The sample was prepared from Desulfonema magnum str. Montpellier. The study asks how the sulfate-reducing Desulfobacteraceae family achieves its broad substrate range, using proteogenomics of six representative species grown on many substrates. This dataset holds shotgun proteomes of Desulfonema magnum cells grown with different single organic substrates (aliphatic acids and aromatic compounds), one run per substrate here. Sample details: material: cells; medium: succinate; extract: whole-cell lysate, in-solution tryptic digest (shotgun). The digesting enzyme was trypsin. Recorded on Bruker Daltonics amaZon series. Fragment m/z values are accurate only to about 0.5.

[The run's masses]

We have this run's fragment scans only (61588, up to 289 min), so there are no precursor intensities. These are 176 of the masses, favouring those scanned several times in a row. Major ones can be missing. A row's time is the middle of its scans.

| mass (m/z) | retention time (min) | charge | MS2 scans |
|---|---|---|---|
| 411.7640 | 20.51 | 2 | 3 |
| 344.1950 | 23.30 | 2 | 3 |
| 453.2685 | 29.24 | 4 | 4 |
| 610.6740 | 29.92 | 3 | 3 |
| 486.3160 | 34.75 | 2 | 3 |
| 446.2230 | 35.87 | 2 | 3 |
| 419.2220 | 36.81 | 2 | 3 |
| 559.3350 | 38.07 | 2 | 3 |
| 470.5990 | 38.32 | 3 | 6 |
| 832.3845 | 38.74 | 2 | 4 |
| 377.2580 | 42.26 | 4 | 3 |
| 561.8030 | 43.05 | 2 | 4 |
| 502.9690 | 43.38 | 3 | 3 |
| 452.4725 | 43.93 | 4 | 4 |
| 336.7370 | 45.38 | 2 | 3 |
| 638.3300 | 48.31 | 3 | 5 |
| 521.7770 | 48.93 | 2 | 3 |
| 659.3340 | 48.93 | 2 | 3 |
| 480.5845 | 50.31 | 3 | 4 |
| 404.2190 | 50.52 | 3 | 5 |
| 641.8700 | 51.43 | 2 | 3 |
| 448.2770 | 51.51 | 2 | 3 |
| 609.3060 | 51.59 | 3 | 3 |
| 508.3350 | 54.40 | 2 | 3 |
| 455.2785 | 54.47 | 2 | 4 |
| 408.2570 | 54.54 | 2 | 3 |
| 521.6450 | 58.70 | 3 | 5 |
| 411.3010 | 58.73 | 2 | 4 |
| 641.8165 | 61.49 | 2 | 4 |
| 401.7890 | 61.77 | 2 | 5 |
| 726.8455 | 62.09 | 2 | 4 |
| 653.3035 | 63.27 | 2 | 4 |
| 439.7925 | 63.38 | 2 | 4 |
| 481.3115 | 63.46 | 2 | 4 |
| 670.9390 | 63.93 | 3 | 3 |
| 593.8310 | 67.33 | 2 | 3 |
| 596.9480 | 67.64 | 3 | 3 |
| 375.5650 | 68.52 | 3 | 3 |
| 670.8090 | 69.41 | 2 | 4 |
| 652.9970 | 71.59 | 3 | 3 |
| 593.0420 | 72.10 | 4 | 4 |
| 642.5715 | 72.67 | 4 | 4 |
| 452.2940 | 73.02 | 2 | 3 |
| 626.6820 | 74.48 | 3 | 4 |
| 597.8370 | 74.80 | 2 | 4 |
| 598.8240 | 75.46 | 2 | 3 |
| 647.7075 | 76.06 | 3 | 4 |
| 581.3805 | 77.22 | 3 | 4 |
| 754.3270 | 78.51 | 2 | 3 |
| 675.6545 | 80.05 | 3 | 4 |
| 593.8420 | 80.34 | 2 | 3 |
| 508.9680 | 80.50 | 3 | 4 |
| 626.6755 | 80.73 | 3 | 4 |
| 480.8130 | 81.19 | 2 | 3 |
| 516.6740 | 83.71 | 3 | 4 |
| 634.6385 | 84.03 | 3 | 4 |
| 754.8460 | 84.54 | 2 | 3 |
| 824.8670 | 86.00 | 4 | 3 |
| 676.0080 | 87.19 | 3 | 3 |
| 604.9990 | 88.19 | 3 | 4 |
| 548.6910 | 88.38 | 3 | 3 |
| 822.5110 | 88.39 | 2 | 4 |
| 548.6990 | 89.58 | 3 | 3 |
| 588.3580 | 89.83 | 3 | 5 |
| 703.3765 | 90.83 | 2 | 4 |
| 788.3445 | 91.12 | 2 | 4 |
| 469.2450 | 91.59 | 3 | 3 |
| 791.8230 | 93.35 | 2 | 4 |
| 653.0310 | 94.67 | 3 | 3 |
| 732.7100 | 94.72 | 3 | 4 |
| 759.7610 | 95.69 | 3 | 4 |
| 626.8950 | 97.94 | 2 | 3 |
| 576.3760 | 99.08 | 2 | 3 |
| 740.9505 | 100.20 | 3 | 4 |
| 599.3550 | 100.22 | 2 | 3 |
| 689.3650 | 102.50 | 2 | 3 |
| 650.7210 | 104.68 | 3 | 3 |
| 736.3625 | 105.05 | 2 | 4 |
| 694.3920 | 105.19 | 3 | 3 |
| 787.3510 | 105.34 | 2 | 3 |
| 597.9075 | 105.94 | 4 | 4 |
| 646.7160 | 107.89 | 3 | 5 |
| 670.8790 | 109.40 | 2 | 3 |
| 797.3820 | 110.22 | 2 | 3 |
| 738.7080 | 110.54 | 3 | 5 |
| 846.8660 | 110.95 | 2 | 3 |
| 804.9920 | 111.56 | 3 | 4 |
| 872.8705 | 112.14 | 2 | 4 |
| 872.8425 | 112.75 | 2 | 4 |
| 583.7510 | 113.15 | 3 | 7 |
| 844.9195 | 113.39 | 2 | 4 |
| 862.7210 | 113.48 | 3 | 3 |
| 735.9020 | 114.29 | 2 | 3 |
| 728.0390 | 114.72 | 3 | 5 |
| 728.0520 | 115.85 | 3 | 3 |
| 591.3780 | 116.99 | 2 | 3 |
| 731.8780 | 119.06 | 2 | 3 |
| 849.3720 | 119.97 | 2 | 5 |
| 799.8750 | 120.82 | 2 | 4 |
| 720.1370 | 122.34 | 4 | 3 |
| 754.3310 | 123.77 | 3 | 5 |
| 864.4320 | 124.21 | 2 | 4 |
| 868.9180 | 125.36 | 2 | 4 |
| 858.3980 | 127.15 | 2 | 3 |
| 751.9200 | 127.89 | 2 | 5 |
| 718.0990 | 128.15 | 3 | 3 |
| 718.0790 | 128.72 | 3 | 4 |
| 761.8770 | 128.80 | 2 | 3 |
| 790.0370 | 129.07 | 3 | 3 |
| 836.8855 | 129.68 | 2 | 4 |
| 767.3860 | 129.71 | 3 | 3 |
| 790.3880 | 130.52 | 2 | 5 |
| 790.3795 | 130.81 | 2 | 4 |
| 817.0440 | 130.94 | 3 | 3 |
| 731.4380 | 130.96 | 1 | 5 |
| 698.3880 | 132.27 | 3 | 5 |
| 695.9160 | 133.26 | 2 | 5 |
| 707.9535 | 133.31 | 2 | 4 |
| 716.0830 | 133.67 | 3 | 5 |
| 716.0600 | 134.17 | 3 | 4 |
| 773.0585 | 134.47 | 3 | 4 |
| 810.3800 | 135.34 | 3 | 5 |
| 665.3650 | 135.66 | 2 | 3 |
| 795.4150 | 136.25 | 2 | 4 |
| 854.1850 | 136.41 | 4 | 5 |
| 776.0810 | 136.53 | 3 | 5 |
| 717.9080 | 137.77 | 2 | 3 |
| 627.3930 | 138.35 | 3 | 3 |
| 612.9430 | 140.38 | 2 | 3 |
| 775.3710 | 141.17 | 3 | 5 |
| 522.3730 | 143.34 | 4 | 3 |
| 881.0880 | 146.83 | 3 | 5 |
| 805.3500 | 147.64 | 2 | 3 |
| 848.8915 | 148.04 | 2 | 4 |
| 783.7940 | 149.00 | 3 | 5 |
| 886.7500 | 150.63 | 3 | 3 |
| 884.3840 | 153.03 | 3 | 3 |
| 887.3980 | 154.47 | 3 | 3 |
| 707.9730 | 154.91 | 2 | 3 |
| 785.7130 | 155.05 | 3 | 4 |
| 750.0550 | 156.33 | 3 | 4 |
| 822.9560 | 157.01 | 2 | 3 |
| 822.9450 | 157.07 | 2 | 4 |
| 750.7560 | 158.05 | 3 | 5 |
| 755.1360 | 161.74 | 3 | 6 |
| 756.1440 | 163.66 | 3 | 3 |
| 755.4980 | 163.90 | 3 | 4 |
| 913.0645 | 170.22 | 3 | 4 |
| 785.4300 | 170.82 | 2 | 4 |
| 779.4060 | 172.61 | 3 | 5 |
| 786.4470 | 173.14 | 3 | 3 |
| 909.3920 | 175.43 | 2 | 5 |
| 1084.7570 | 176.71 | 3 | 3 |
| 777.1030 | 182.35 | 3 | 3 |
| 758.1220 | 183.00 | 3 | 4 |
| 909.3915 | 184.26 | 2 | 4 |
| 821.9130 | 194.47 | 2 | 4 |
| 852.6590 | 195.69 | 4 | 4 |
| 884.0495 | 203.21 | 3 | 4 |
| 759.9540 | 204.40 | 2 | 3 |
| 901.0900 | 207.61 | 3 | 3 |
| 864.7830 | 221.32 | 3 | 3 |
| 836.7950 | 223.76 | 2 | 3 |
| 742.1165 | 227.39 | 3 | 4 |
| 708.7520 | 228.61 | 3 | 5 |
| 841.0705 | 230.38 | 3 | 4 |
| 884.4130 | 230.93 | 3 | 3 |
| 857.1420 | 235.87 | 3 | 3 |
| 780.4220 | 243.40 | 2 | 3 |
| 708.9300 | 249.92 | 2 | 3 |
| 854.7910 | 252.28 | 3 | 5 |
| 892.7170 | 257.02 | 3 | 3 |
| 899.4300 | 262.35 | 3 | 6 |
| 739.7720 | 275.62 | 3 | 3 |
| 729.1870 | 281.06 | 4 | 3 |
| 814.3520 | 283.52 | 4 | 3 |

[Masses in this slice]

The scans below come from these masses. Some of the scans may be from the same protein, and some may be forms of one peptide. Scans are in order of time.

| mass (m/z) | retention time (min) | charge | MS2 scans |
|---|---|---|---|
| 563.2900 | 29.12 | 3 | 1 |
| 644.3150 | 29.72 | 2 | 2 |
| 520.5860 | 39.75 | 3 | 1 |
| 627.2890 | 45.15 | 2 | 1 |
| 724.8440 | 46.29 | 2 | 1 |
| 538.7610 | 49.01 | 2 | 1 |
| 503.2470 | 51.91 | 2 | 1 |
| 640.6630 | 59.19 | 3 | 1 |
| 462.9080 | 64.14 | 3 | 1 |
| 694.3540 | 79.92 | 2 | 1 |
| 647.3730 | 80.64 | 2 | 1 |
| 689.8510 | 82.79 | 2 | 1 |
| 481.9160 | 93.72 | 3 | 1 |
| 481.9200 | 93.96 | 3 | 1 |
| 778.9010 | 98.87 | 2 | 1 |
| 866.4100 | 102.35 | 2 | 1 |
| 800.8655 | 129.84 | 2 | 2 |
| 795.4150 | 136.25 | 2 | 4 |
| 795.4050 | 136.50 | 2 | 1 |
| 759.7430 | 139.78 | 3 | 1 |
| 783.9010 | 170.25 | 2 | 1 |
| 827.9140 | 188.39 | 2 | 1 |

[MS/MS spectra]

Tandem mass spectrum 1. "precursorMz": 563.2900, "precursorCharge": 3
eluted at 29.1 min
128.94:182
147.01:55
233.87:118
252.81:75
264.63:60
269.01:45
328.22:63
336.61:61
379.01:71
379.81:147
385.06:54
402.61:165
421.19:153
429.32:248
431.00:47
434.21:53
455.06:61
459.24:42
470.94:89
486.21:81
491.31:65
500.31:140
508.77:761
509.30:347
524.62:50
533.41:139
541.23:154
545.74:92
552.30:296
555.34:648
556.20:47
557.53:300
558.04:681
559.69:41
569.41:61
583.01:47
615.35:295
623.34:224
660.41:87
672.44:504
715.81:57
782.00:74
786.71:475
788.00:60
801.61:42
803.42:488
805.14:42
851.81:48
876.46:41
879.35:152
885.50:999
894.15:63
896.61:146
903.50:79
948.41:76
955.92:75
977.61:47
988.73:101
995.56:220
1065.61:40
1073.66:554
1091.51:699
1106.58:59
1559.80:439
Proposed peptide: KGSAAAHYVMGGPTANR, 99%
From: Glutaconyl-CoA decarboxylase, subunit alpha (gcdA, A0A975BV09)
Assigned peaks: 402.61 is y8^2 | 486.21 is b6 | 508.77 is b10^2 | 533.41 is y10^2 | 541.23 is y5-NH3 | 615.35 is y6 | 623.34 is b7 | 672.44 is y7 | 803.42 is y8 | 885.50 is b9 | 1065.61 is y10 | 1073.66 is b11 | 1559.80 is y16

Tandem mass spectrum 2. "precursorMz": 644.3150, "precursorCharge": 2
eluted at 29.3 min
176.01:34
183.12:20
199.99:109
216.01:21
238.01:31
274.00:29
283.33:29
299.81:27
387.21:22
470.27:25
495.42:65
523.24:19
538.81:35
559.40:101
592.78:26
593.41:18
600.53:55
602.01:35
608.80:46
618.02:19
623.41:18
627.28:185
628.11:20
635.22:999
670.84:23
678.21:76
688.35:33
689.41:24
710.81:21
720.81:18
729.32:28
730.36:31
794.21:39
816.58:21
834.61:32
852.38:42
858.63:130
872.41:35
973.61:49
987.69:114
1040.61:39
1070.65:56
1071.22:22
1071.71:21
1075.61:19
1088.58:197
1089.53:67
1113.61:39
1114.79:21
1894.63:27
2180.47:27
Proposed peptide: AKTEEEYYVR, 99%
From: DUF1566 (dnm_003280, A0A975BEP1)
Assigned peaks: 183.12 is b2-NH3 | 199.99 is b2 | 283.33 is b3-H2O | 559.40 is b5 | 600.53 is y4 | 608.80 is y9^2 | 635.22 is parent-H2O^2 | 688.35 is b6 | 729.32 is y5 | 834.61 is b7-NH3 | 858.63 is y6 | 987.69 is y7 | 1070.65 is y8-H2O | 1088.58 is y8 | 1089.53 is y8 13C | 1113.61 is b9 | 1114.79 is b9 13C

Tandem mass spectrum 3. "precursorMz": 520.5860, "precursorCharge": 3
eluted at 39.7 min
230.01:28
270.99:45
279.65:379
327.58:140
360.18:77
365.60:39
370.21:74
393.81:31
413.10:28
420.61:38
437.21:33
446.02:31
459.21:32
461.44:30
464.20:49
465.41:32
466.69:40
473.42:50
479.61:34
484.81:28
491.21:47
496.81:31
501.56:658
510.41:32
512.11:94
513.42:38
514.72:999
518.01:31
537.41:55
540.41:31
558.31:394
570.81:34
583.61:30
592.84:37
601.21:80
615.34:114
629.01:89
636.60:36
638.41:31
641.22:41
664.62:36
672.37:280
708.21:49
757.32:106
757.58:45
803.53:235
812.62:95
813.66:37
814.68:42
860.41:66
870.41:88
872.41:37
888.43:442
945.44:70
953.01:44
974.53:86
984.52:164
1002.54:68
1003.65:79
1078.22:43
Against scan 1, this peptide measures about 128.11 Da lighter. Recurring here: scan 1's y6, y7 and y8. Shifted by that mass: that scan's b9 to 757.32 (b8 here), b11 to 945.44 (b10 here).
Proposed peptide: GSAAAHYVMGGPTANR, 99%
From: Glutaconyl-CoA decarboxylase, subunit alpha (gcdA, A0A975BV09)
Assigned peaks: 279.65 is y5^2 | 360.18 is y3 | 473.42 is b10^2 | 501.56 is b11^2 or y15^3 | 514.72 is parent-H2O^3 | 558.31 is y5 | 601.21 is b13^2 | 615.34 is y6 | 672.37 is y7 | 757.32 is b8 | 803.53 is y8 | 870.41 is b9-H2O | 888.43 is b9 | 945.44 is b10 | 984.52 is b11-H2O | 1002.54 is b11

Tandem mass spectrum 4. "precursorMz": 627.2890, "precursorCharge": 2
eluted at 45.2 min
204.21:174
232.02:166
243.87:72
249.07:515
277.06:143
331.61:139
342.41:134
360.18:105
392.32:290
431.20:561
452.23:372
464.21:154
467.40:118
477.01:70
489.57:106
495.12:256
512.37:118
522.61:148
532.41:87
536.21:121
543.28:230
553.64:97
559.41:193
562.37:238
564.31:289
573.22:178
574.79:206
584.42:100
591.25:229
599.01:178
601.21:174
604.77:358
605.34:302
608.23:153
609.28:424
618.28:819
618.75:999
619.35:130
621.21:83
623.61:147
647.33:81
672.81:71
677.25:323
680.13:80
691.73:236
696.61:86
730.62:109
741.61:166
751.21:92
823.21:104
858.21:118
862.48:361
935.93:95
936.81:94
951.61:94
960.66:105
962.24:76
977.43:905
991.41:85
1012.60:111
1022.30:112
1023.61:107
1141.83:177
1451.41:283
Proposed peptide: YIDGQDMAQGR, 99%
From: 4Fe-4S dicluster domain-containing protein (dnm_090980, A0A975BWC6)
Assigned peaks: 232.02 is y2 | 249.07 is a2 | 277.06 is b2 | 360.18 is y3 | 392.32 is b3 | 431.20 is y4 | 489.57 is y9^2 | 559.41 is b5-H2O | 562.37 is y5 | 618.75 is parent-H2O^2 | 677.25 is y6 | 823.21 is b7 | 862.48 is y8 | 977.43 is y9 | 1022.30 is b9

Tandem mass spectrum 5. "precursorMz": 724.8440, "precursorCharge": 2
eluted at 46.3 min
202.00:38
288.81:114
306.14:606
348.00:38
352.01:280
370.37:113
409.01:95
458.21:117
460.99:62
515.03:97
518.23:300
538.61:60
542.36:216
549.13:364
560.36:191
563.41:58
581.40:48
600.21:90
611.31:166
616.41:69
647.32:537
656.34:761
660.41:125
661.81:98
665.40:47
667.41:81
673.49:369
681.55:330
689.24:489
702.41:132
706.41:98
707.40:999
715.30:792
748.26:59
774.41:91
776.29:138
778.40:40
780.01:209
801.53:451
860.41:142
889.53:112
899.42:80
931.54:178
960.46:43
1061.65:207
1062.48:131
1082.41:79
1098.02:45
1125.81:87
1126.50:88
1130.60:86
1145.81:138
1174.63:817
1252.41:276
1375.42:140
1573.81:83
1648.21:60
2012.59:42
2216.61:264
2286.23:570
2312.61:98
Proposed peptide: HHLTALEEPDMR, 99%
From: Uncharacterized protein (dnm_051260, A0A975BP53)
Assigned peaks: 306.14 is y2 | 370.37 is b3-H2O | 515.03 is b9^2 | 518.23 is y4 | 542.36 is b5-H2O | 560.36 is b5 | 563.41 is b10-H2O^2 | 647.32 is y5 | 656.34 is y11^2 | 673.49 is b6 | 774.41 is a7 | 776.29 is y6 | 889.53 is y7 | 931.54 is b8 | 960.46 is y8 | 1061.65 is y9 | 1062.48 is y9 13C | 1174.63 is y10

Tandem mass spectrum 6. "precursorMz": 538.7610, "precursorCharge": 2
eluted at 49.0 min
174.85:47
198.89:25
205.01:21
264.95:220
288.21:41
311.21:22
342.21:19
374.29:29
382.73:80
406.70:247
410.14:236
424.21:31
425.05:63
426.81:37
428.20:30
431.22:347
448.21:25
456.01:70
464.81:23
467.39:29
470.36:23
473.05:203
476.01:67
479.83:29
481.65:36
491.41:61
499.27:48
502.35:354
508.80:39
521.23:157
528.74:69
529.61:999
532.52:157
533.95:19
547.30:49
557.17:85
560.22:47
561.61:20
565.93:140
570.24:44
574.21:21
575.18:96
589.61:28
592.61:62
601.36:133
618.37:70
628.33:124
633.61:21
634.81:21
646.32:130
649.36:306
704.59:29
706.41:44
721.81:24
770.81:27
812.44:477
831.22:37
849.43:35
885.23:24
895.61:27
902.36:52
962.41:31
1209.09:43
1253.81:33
Proposed peptide: YTYFAGQAR, 99%
From: Rubrerythrin (rbr1, A0A975BV78)
Assigned peaks: 264.95 is b2 | 374.29 is y3 | 406.70 is y7^2 | 410.14 is b3-H2O | 428.20 is b3 | 431.22 is y4 | 502.35 is y5 | 529.61 is parent-H2O^2 | 547.30 is a4 | 557.17 is b4-H2O | 575.18 is b4 | 618.37 is a5 | 628.33 is b5-H2O | 646.32 is b5 | 649.36 is y6 | 812.44 is y7 | 902.36 is b8

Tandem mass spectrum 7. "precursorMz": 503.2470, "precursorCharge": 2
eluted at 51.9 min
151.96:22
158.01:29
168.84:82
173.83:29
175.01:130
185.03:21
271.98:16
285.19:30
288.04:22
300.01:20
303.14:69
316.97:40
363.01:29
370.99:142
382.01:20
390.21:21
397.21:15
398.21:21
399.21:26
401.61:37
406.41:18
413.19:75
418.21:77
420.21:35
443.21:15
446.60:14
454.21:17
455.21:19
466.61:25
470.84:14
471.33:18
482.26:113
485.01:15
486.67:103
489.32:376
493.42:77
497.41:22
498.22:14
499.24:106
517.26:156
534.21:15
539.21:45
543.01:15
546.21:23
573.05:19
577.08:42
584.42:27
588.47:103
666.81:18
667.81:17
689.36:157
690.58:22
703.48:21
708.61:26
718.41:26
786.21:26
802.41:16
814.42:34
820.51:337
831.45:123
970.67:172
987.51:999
Proposed peptide: GQMTVWQR, 99%
From: Glutaconyl-CoA decarboxylase, subunit alpha (gcdA, A0A975BV09)
Assigned peaks: 168.84 is b2-NH3 | 175.01 is y1 | 285.19 is y2-H2O | 303.14 is y2 | 316.97 is b3 | 390.21 is a4 | 418.21 is b4 | 489.32 is y3 | 499.24 is b5-H2O | 517.26 is b5 | 588.47 is y4 | 689.36 is y5 | 703.48 is b6 | 814.42 is b7-NH3 | 820.51 is y6 | 831.45 is b7

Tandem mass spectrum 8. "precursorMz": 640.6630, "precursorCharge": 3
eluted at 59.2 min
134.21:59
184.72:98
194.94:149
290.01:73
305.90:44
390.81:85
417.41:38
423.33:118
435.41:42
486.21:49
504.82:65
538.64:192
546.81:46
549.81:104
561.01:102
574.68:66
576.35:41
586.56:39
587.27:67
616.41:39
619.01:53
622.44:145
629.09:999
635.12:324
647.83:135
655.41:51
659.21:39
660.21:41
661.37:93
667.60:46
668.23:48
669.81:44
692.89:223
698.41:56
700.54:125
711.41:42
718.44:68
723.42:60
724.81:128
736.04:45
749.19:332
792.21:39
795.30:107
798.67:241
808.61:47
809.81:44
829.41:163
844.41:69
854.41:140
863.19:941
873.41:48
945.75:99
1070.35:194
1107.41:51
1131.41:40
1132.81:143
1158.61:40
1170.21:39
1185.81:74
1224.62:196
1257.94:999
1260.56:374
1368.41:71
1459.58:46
Proposed peptide: GHEVIVC[Carbamidomethyl]EESGHIGGLAR, 99%
From: NADH:flavin oxidoreductase/NADH oxidase family protein (dnm_012970, A0A975BH24)
Assigned peaks: 194.94 is b2 | 290.01 is y9^3 | 390.81 is y8^2 | 423.33 is b4 or y12-H2O^3 | 667.60 is b12^2 | 692.89 is y13^2 | 723.42 is y7 | 724.81 is b13^2 | 749.19 is y14^2 | 795.30 is b7 | 798.67 is y15^2 | 854.41 is y16-H2O^2 | 863.19 is y16^2 | 873.41 is b17^2

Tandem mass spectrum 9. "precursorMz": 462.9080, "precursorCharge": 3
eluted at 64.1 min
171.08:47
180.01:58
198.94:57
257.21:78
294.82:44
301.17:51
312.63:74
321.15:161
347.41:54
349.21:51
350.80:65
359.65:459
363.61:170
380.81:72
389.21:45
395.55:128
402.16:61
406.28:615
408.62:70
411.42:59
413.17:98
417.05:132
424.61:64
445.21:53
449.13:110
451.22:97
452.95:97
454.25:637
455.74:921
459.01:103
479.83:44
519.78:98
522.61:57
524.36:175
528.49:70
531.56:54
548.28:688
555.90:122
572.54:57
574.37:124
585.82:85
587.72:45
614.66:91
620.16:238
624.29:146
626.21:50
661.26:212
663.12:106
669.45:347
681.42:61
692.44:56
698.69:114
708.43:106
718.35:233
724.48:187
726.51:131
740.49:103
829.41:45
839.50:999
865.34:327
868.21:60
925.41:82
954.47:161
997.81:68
Proposed peptide: VLHTAFGLDREE, 99%
From: Aspartokinase (lysC, A0A975GLU2)
Assigned peaks: 359.65 is y6^2 | 363.61 is b7^2 | 451.22 is b4 | 548.28 is y4 | 555.90 is b10^2 | 587.72 is y10^2 | 620.16 is b11^2 | 661.26 is y5 | 669.45 is b6 | 708.43 is b7-H2O | 718.35 is y6 | 726.51 is b7 | 839.50 is b8 | 865.34 is y7 | 954.47 is b9

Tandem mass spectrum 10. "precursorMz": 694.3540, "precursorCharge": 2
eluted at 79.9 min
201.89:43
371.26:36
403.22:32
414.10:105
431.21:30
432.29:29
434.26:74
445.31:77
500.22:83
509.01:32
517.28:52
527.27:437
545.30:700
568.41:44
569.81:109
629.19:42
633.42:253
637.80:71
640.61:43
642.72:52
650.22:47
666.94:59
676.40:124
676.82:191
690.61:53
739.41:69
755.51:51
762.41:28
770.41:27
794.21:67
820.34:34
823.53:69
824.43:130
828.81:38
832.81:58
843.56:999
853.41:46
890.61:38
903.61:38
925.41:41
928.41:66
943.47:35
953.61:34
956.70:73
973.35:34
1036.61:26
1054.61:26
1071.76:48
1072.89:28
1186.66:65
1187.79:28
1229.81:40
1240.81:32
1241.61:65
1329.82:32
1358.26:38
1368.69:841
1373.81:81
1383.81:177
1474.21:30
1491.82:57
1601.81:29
Proposed peptide: NSDDLPLSTGQLK, 99%
From: Uncharacterized protein (dnm_051260, A0A975BP53)
Assigned peaks: 371.26 is y3-NH3 | 414.10 is b4-H2O | 445.31 is y4 | 517.28 is a5 | 527.27 is b5-H2O | 545.30 is b5 | 633.42 is y6 | 755.51 is b7 | 824.43 is b8-H2O | 843.56 is y8 | 925.41 is b9-H2O | 943.47 is b9 | 956.70 is y9 | 1054.61 is y10-NH3 | 1071.76 is y10 | 1072.89 is y10 13C | 1186.66 is y11 | 1187.79 is y11 13C | 1241.61 is b12

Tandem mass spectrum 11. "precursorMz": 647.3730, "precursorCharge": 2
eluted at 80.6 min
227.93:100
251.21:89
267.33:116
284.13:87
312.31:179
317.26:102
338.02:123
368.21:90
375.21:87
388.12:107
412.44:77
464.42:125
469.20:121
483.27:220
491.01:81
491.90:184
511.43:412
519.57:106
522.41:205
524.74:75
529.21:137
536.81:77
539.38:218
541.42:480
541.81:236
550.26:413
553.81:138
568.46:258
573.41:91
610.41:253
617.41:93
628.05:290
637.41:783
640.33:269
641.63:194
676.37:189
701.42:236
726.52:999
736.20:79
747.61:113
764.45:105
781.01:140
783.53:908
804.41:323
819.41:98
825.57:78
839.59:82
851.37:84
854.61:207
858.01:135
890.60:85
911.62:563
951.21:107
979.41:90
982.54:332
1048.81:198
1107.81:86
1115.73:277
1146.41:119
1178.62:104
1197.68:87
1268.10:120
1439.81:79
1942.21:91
Proposed peptide: VLVAGAGPAGLAAAR, 99%
From: NADH:flavin oxidoreductase/NADH oxidase family protein (dnm_012970, A0A975BH24)
Assigned peaks: 312.31 is b3 | 317.26 is y3 | 412.44 is a5 | 491.90 is y12^2 | 511.43 is b6 | 541.42 is y13^2 or y6-NH3 | 568.46 is b7 | 726.52 is y8 | 783.53 is y9 | 854.61 is y10 | 911.62 is y11 | 982.54 is y12 | 1048.81 is b13

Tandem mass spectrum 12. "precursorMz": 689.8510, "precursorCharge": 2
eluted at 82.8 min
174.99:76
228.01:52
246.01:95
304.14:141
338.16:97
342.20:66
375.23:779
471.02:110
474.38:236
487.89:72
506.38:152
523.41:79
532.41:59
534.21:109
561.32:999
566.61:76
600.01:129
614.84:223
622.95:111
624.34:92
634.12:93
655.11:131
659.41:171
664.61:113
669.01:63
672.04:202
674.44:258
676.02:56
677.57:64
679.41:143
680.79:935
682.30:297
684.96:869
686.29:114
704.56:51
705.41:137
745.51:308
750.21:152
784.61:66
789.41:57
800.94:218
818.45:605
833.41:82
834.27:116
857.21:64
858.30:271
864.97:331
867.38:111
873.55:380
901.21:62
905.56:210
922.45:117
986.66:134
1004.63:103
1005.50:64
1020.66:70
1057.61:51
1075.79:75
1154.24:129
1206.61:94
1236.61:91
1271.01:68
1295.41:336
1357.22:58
Proposed peptide: AADTFQAISVAER, 99%
From: Rubrerythrin (rbr1, A0A975BV78)
Assigned peaks: 304.14 is y2 | 342.20 is b4-NH3 | 375.23 is y3 | 474.38 is y4 | 506.38 is b5 | 561.32 is y5 | 674.44 is y6 | 680.79 is parent-H2O^2 | 705.41 is b7 | 745.51 is y7 | 818.45 is b8 | 873.55 is y8 | 905.56 is b9 | 986.66 is b10-H2O | 1004.63 is b10 | 1005.50 is b10 13C | 1020.66 is y9 | 1057.61 is b11-H2O | 1075.79 is b11 | 1236.61 is y11

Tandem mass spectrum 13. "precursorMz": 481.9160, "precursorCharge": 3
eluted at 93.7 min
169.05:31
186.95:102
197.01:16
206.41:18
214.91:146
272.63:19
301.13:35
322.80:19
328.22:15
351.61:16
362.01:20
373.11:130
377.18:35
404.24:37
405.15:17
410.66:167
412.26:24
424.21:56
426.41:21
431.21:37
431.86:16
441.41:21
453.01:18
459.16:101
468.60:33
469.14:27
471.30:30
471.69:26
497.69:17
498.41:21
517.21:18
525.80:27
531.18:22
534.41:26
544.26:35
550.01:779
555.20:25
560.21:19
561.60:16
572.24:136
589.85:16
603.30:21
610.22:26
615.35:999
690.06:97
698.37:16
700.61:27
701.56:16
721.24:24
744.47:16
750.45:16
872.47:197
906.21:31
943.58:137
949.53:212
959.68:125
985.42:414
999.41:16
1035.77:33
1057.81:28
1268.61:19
Proposed peptide: DVMLIKPDEMPR, 99%
From: AMP-dependent synthetase/ligase (dnm_067740, A0A975BSC3)
Assigned peaks: 186.95 is a2 | 214.91 is b2 | 373.11 is y6^2 | 410.66 is y10^3 | 431.21 is a4 | 459.16 is b4 | 544.26 is a5 | 550.01 is y9^2 | 572.24 is b5 | 615.35 is y10^2 | 872.47 is y7 | 985.42 is y8

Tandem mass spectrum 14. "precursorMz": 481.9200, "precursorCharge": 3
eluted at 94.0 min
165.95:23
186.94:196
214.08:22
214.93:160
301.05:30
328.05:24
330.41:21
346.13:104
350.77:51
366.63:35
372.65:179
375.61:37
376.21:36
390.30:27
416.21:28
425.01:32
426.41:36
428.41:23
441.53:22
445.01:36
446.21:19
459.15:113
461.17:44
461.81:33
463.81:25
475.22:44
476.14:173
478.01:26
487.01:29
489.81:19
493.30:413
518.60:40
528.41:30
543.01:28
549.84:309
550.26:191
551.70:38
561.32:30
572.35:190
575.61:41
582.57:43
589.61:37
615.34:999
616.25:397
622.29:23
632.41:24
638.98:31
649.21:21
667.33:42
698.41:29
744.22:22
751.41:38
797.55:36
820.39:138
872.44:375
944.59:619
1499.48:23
Same precursor as scan 13 and at about the same time. Recurring here: scan 13's b2, b4, b5, y6^2, y7, y9^2 and y10^2.
Proposed peptide: DVMLIKPDEMPR, 98%
From: AMP-dependent synthetase/ligase (dnm_067740, A0A975BSC3)
Assigned peaks: 186.94 is a2 | 214.93 is b2 | 328.05 is b3-H2O | 346.13 is b3 | 350.77 is b6^2 | 372.65 is y6^2 | 390.30 is b7-H2O^2 | 459.15 is b4 | 476.14 is parent-H2O^3 | 493.30 is y8^2 | 549.84 is y9^2 | 572.35 is b5 | 615.34 is y10^2 | 744.22 is y6 | 797.55 is b7 | 872.44 is y7

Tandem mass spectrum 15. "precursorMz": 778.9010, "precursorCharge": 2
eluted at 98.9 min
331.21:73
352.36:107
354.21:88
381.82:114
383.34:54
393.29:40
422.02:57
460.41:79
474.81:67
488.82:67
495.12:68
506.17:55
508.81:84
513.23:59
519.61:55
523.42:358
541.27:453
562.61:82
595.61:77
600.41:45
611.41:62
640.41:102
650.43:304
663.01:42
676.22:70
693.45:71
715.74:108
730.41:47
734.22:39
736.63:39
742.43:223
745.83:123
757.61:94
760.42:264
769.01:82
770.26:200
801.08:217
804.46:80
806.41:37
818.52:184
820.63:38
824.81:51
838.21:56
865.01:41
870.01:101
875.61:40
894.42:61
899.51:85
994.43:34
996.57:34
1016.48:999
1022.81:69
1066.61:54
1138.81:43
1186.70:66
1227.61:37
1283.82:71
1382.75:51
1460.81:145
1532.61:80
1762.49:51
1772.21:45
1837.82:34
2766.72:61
Proposed peptide: GLSLGIPNEDTEGVR, 99%
From: 4Fe-4S dicluster domain-containing protein (dnm_090980, A0A975BWC6)
Assigned peaks: 331.21 is y3 | 354.21 is b4-NH3 | 508.81 is y9^2 | 513.23 is a6 | 523.42 is b6-H2O | 541.27 is b6 | 650.43 is y12^2 | 676.22 is y6 | 996.57 is b10 | 1016.48 is y9 | 1186.70 is y11 | 1283.82 is b13 | 1382.75 is b14

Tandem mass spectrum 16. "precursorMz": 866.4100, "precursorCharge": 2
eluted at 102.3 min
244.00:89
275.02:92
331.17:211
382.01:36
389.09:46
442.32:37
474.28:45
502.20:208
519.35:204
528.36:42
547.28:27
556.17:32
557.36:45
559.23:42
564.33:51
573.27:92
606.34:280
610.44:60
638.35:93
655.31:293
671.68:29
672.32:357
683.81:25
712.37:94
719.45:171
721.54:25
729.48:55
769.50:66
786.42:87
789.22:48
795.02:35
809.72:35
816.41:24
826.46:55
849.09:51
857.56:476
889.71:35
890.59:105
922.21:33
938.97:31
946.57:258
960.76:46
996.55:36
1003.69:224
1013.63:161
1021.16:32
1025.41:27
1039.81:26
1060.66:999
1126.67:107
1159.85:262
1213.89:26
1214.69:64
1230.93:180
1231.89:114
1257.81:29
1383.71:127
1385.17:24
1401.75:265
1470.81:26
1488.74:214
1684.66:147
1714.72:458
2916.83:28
Proposed peptide: NC[Carbamidomethyl]NIAVGGGGILSGMSPK, 99%
From: Glutaconyl-CoA decarboxylase, subunit alpha (gcdA, A0A975BV09)
Assigned peaks: 275.02 is b2 | 331.17 is y3 | 389.09 is b3 | 474.28 is a4 | 502.20 is b4 | 519.35 is y5 | 556.17 is b5-NH3 | 573.27 is b5 | 606.34 is y6 | 655.31 is b6-NH3 | 672.32 is b6 | 712.37 is b7-NH3 | 719.45 is y7 | 769.50 is b8-NH3 | 786.42 is b8 | 809.72 is y17^2 | 826.46 is b9-NH3 | 857.56 is parent-H2O^2 | 889.71 is y9 | 946.57 is y10 | 996.55 is b11-NH3 | 1003.69 is y11 | 1013.63 is b11 | 1060.66 is y12 | 1126.67 is b12 | 1159.85 is y13 | 1230.93 is y14 | 1231.89 is y14 13C | 1383.71 is b15-H2O | 1401.75 is b15 | 1470.81 is b16-H2O | 1488.74 is b16

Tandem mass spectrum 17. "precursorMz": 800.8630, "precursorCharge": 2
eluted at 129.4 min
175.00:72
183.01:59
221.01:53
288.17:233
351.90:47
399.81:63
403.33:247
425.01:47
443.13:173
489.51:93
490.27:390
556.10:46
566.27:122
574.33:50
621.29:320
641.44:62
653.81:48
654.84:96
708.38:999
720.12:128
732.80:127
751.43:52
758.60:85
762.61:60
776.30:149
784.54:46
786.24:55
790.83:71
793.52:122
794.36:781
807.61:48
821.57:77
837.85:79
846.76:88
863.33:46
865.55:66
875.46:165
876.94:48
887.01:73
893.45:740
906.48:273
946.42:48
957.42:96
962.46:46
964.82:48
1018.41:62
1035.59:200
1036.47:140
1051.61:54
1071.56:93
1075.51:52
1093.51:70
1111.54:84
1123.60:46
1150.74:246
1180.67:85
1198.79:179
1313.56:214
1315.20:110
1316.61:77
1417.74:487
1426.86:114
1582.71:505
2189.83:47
Proposed peptide: YGMVDEVVSMSDIR, 99%
From: Glutaconyl-CoA decarboxylase, subunit alpha (gcdA, A0A975BV09)
Assigned peaks: 221.01 is b2 | 288.17 is y2 | 403.33 is y3 | 490.27 is y4 | 566.27 is b5 | 621.29 is y5 | 708.38 is y6 | 776.30 is b7-H2O | 794.36 is b7 | 807.61 is y7 | 865.55 is a8 | 875.46 is b8-H2O | 893.45 is b8 | 906.48 is y8 | 962.46 is b9-H2O | 1018.41 is y9-NH3 | 1035.59 is y9 | 1036.47 is y9 13C | 1093.51 is b10-H2O | 1111.54 is b10 | 1150.74 is y10 | 1180.67 is b11-H2O | 1313.56 is b12 | 1426.86 is b13

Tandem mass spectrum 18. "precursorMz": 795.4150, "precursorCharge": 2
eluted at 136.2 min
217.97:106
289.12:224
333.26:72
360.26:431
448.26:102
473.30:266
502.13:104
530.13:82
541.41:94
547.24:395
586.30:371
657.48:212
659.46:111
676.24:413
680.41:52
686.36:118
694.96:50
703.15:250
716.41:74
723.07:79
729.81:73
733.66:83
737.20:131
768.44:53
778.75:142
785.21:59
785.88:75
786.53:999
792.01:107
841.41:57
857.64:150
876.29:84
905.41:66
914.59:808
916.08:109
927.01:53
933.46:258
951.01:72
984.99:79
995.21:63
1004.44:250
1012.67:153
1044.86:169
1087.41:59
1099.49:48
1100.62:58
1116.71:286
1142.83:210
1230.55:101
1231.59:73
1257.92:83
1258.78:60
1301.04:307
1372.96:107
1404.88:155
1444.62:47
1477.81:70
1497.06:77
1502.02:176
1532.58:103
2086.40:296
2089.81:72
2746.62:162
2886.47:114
Proposed peptide: GQFDVEGAEALIAAAK, 99%
From: Glutaconyl-CoA decarboxylase, subunit alpha (gcdA, A0A975BV09)
Assigned peaks: 289.12 is y3 | 333.26 is b3 | 360.26 is y4 | 448.26 is b4 | 473.30 is y5 | 530.13 is b5-NH3 | 547.24 is b5 | 586.30 is y6 | 657.48 is y7 | 676.24 is b6 | 703.15 is y14^2 | 716.41 is b7-NH3 | 768.44 is y8-H2O | 857.64 is y9 | 905.41 is a9 | 914.59 is y10 | 933.46 is b9 | 1004.44 is b10 | 1099.49 is b11-H2O | 1100.62 is b11-NH3 | 1142.83 is y12 | 1230.55 is b12 | 1231.59 is b12 13C | 1404.88 is y14

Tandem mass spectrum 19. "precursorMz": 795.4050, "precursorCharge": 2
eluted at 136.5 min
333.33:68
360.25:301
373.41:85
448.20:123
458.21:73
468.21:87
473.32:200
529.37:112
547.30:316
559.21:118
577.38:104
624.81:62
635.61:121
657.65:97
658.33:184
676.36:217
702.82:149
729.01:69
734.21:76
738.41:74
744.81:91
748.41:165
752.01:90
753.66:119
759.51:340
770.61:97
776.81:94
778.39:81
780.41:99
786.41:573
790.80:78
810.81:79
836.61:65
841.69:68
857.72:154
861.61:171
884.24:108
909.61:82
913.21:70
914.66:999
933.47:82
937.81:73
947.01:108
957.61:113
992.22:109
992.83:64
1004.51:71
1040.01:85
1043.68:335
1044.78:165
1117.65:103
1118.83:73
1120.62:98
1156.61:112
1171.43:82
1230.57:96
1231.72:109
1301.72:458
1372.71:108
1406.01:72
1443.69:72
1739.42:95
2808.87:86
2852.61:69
The same precursor as scan 18 and at about the same time. Shared peaks include scan 18's b10, b12, y4, y5, y7, y9, y10 and y14^2.
Proposed peptide: GQFDVEGAEALIAAAK, 99%
From: Glutaconyl-CoA decarboxylase, subunit alpha (gcdA, A0A975BV09)
Assigned peaks: 333.33 is b3 | 360.25 is y4 | 448.20 is b4 | 473.32 is y5 | 529.37 is b5-H2O | 547.30 is b5 | 657.65 is y7 | 658.33 is b6-H2O | 676.36 is b6 | 702.82 is y14^2 | 857.72 is y9 | 914.66 is y10 | 933.47 is b9 | 1004.51 is b10 | 1043.68 is y11 | 1044.78 is y11 13C | 1117.65 is b11 | 1118.83 is b11 13C | 1230.57 is b12 | 1301.72 is b13 | 1372.71 is b14 | 1443.69 is b15

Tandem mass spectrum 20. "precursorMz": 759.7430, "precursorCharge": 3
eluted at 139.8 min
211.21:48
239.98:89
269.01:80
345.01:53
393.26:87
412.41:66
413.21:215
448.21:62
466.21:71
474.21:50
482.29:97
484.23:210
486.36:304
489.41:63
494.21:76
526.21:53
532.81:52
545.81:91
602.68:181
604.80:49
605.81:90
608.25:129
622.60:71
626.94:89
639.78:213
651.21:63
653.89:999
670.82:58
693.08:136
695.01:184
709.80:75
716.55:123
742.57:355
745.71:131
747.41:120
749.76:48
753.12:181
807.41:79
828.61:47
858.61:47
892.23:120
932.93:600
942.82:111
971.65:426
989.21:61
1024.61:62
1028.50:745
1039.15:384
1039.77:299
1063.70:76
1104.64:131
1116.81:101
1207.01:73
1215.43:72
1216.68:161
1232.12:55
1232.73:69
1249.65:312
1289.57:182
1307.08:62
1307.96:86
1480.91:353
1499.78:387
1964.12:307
Proposed peptide: TVIVPMDHGISVGPIPGLTDMK, 90%
From: 2-amino-3,7-dideoxy-D-threo-hept-6-ulosonate synthase (aroA2, A0A975GNG0)
Assigned peaks: 393.26 is y3 | 413.21 is b4 | 482.29 is a5 | 486.36 is y9^2 | 494.21 is y4 | 608.25 is y12^2 | 622.60 is y18^3 | 653.89 is b13^2 | 693.08 is y14^2 or y20^3 | 807.41 is b16^2 | 892.23 is b18^2 | 932.93 is y18^2 | 942.82 is b19^2 | 971.65 is y9 | 1028.50 is y10 | 1039.15 is y20^2 | 1063.70 is b10 | 1249.65 is b12 | 1964.12 is y19

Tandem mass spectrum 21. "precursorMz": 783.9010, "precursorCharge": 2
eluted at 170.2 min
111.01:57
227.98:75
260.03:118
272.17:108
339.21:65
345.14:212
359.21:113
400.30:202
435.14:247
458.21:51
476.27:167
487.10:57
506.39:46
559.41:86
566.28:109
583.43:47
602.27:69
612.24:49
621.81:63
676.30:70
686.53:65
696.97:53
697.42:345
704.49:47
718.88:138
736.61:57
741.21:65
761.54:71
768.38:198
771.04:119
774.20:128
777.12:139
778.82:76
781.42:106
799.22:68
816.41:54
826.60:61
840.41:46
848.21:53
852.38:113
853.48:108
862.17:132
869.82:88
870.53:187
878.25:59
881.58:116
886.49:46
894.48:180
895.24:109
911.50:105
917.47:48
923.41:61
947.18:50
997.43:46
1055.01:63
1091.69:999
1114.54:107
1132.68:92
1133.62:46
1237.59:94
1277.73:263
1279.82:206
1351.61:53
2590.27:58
Proposed peptide: TWGMPLLAMMYPR, 99%
From: 2-amino-3,7-dideoxy-D-threo-hept-6-ulosonate synthase (aroA2, A0A975GNG0)
Assigned peaks: 260.03 is a2 | 272.17 is y2 | 345.14 is b3 | 435.14 is y3 | 458.21 is b4-H2O | 476.27 is b4 | 566.28 is y4 | 612.24 is y10^2 | 686.53 is b6 | 697.42 is y5 | 768.38 is y6 | 781.42 is b7-H2O | 852.38 is b8-H2O | 870.53 is b8 | 881.58 is y7 | 1091.69 is y9 | 1114.54 is b10-H2O | 1132.68 is b10 | 1133.62 is b10 13C | 1277.73 is b11-H2O | 1279.82 is y11

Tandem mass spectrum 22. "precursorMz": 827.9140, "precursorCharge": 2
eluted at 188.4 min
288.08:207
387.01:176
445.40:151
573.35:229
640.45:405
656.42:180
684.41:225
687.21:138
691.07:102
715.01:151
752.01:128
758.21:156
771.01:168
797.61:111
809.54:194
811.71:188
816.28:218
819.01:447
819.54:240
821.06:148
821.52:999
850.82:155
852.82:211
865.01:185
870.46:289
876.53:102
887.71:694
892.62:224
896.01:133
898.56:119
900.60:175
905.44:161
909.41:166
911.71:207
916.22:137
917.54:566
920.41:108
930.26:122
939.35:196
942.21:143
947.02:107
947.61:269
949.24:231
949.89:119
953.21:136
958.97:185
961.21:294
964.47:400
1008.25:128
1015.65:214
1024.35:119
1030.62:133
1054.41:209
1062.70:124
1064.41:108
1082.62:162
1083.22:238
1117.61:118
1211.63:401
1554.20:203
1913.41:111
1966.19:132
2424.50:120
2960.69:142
Proposed peptide: DFTYIDDIVEGVIR, 99%
From: NADH dehydrogenase domain-containing protein (dnm_059590, A0A975BQW3)
Assigned peaks: 288.08 is y2 | 573.35 is y5 | 640.45 is b5 | 819.01 is parent-H2O^2 | 870.46 is b7 | 900.60 is y8 | 1015.65 is y9 | 1082.62 is b9 | 1211.63 is b10

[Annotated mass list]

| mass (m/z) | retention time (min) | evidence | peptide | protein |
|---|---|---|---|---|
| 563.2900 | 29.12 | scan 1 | KGSAAAHYVMGGPTANR | gcdA |
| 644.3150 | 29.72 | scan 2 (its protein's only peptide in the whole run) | AKTEEEYYVR | DUF1566 (A0A975BEP1) (rests on one peptide) |
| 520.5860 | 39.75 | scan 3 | GSAAAHYVMGGPTANR | gcdA |
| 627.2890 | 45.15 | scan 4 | YIDGQDMAQGR | 4Fe-4S dicluster domain-containing protein (A0A975BWC6) |
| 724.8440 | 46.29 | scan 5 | HHLTALEEPDMR | Uncharacterized protein (A0A975BP53) |
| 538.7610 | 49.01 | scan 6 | YTYFAGQAR | rbr1 |
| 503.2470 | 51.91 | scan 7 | GQMTVWQR | gcdA |
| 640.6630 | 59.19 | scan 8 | GHEVIVC[Carbamidomethyl]EESGHIGGLAR | NADH:flavin oxidoreductase/NADH oxidase family protein (A0A975BH24) |
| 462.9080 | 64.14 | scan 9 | VLHTAFGLDREE | lysC |
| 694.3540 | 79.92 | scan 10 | NSDDLPLSTGQLK | Uncharacterized protein (A0A975BP53) |
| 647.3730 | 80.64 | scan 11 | VLVAGAGPAGLAAAR | NADH:flavin oxidoreductase/NADH oxidase family protein (A0A975BH24) |
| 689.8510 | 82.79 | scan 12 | AADTFQAISVAER | rbr1 |
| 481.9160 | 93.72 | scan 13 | DVMLIKPDEMPR | AMP-dependent synthetase/ligase (A0A975BSC3) |
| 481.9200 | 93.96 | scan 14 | DVMLIKPDEMPR | AMP-dependent synthetase/ligase (A0A975BSC3) |
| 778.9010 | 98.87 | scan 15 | GLSLGIPNEDTEGVR | 4Fe-4S dicluster domain-containing protein (A0A975BWC6) |
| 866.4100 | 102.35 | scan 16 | NC[Carbamidomethyl]NIAVGGGGILSGMSPK | gcdA |
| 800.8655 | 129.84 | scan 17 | YGMVDEVVSMSDIR | gcdA |
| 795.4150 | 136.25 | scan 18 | GQFDVEGAEALIAAAK | gcdA |
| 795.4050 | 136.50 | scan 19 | GQFDVEGAEALIAAAK | gcdA |
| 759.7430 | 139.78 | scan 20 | TVIVPMDHGISVGPIPGLTDMK | aroA2 |
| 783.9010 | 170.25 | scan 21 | TWGMPLLAMMYPR | aroA2 |
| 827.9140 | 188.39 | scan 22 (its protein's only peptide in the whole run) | DFTYIDDIVEGVIR | NADH dehydrogenase domain-containing protein (A0A975BQW3) (rests on one peptide) |

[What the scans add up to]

- Scans 1, 3, 7, 16, 17, 18 and 19: 6 peptides of Glutaconyl-CoA decarboxylase, subunit alpha (gcdA, A0A975BV09). These scans cover residues 58-65, 210-243, 451-467 and 533-546 of its 577 residues.
- Scans 4 and 15: 2 peptides of 4Fe-4S dicluster domain-containing protein (dnm_090980, A0A975BWC6). These scans cover residues 273-287 and 483-493 of its 1413 residues.
- Scans 5 and 10: 2 peptides of Uncharacterized protein (dnm_051260, A0A975BP53). These scans cover residues 121-132 and 185-197 of its 513 residues.
- Scans 6 and 12: 2 peptides of Rubrerythrin (rbr1, A0A975BV78). These scans cover residues 27-35 and 117-129 of its 191 residues.
- Scans 8 and 11: 2 peptides of NADH:flavin oxidoreductase/NADH oxidase family protein (dnm_012970, A0A975BH24). These scans cover residues 383-397 and 403-420 of its 643 residues.
- Scans 20 and 21: 2 peptides of 2-amino-3,7-dideoxy-D-threo-hept-6-ulosonate synthase (aroA2, A0A975GNG0). These scans cover residues 21-42 and 137-149 of its 265 residues.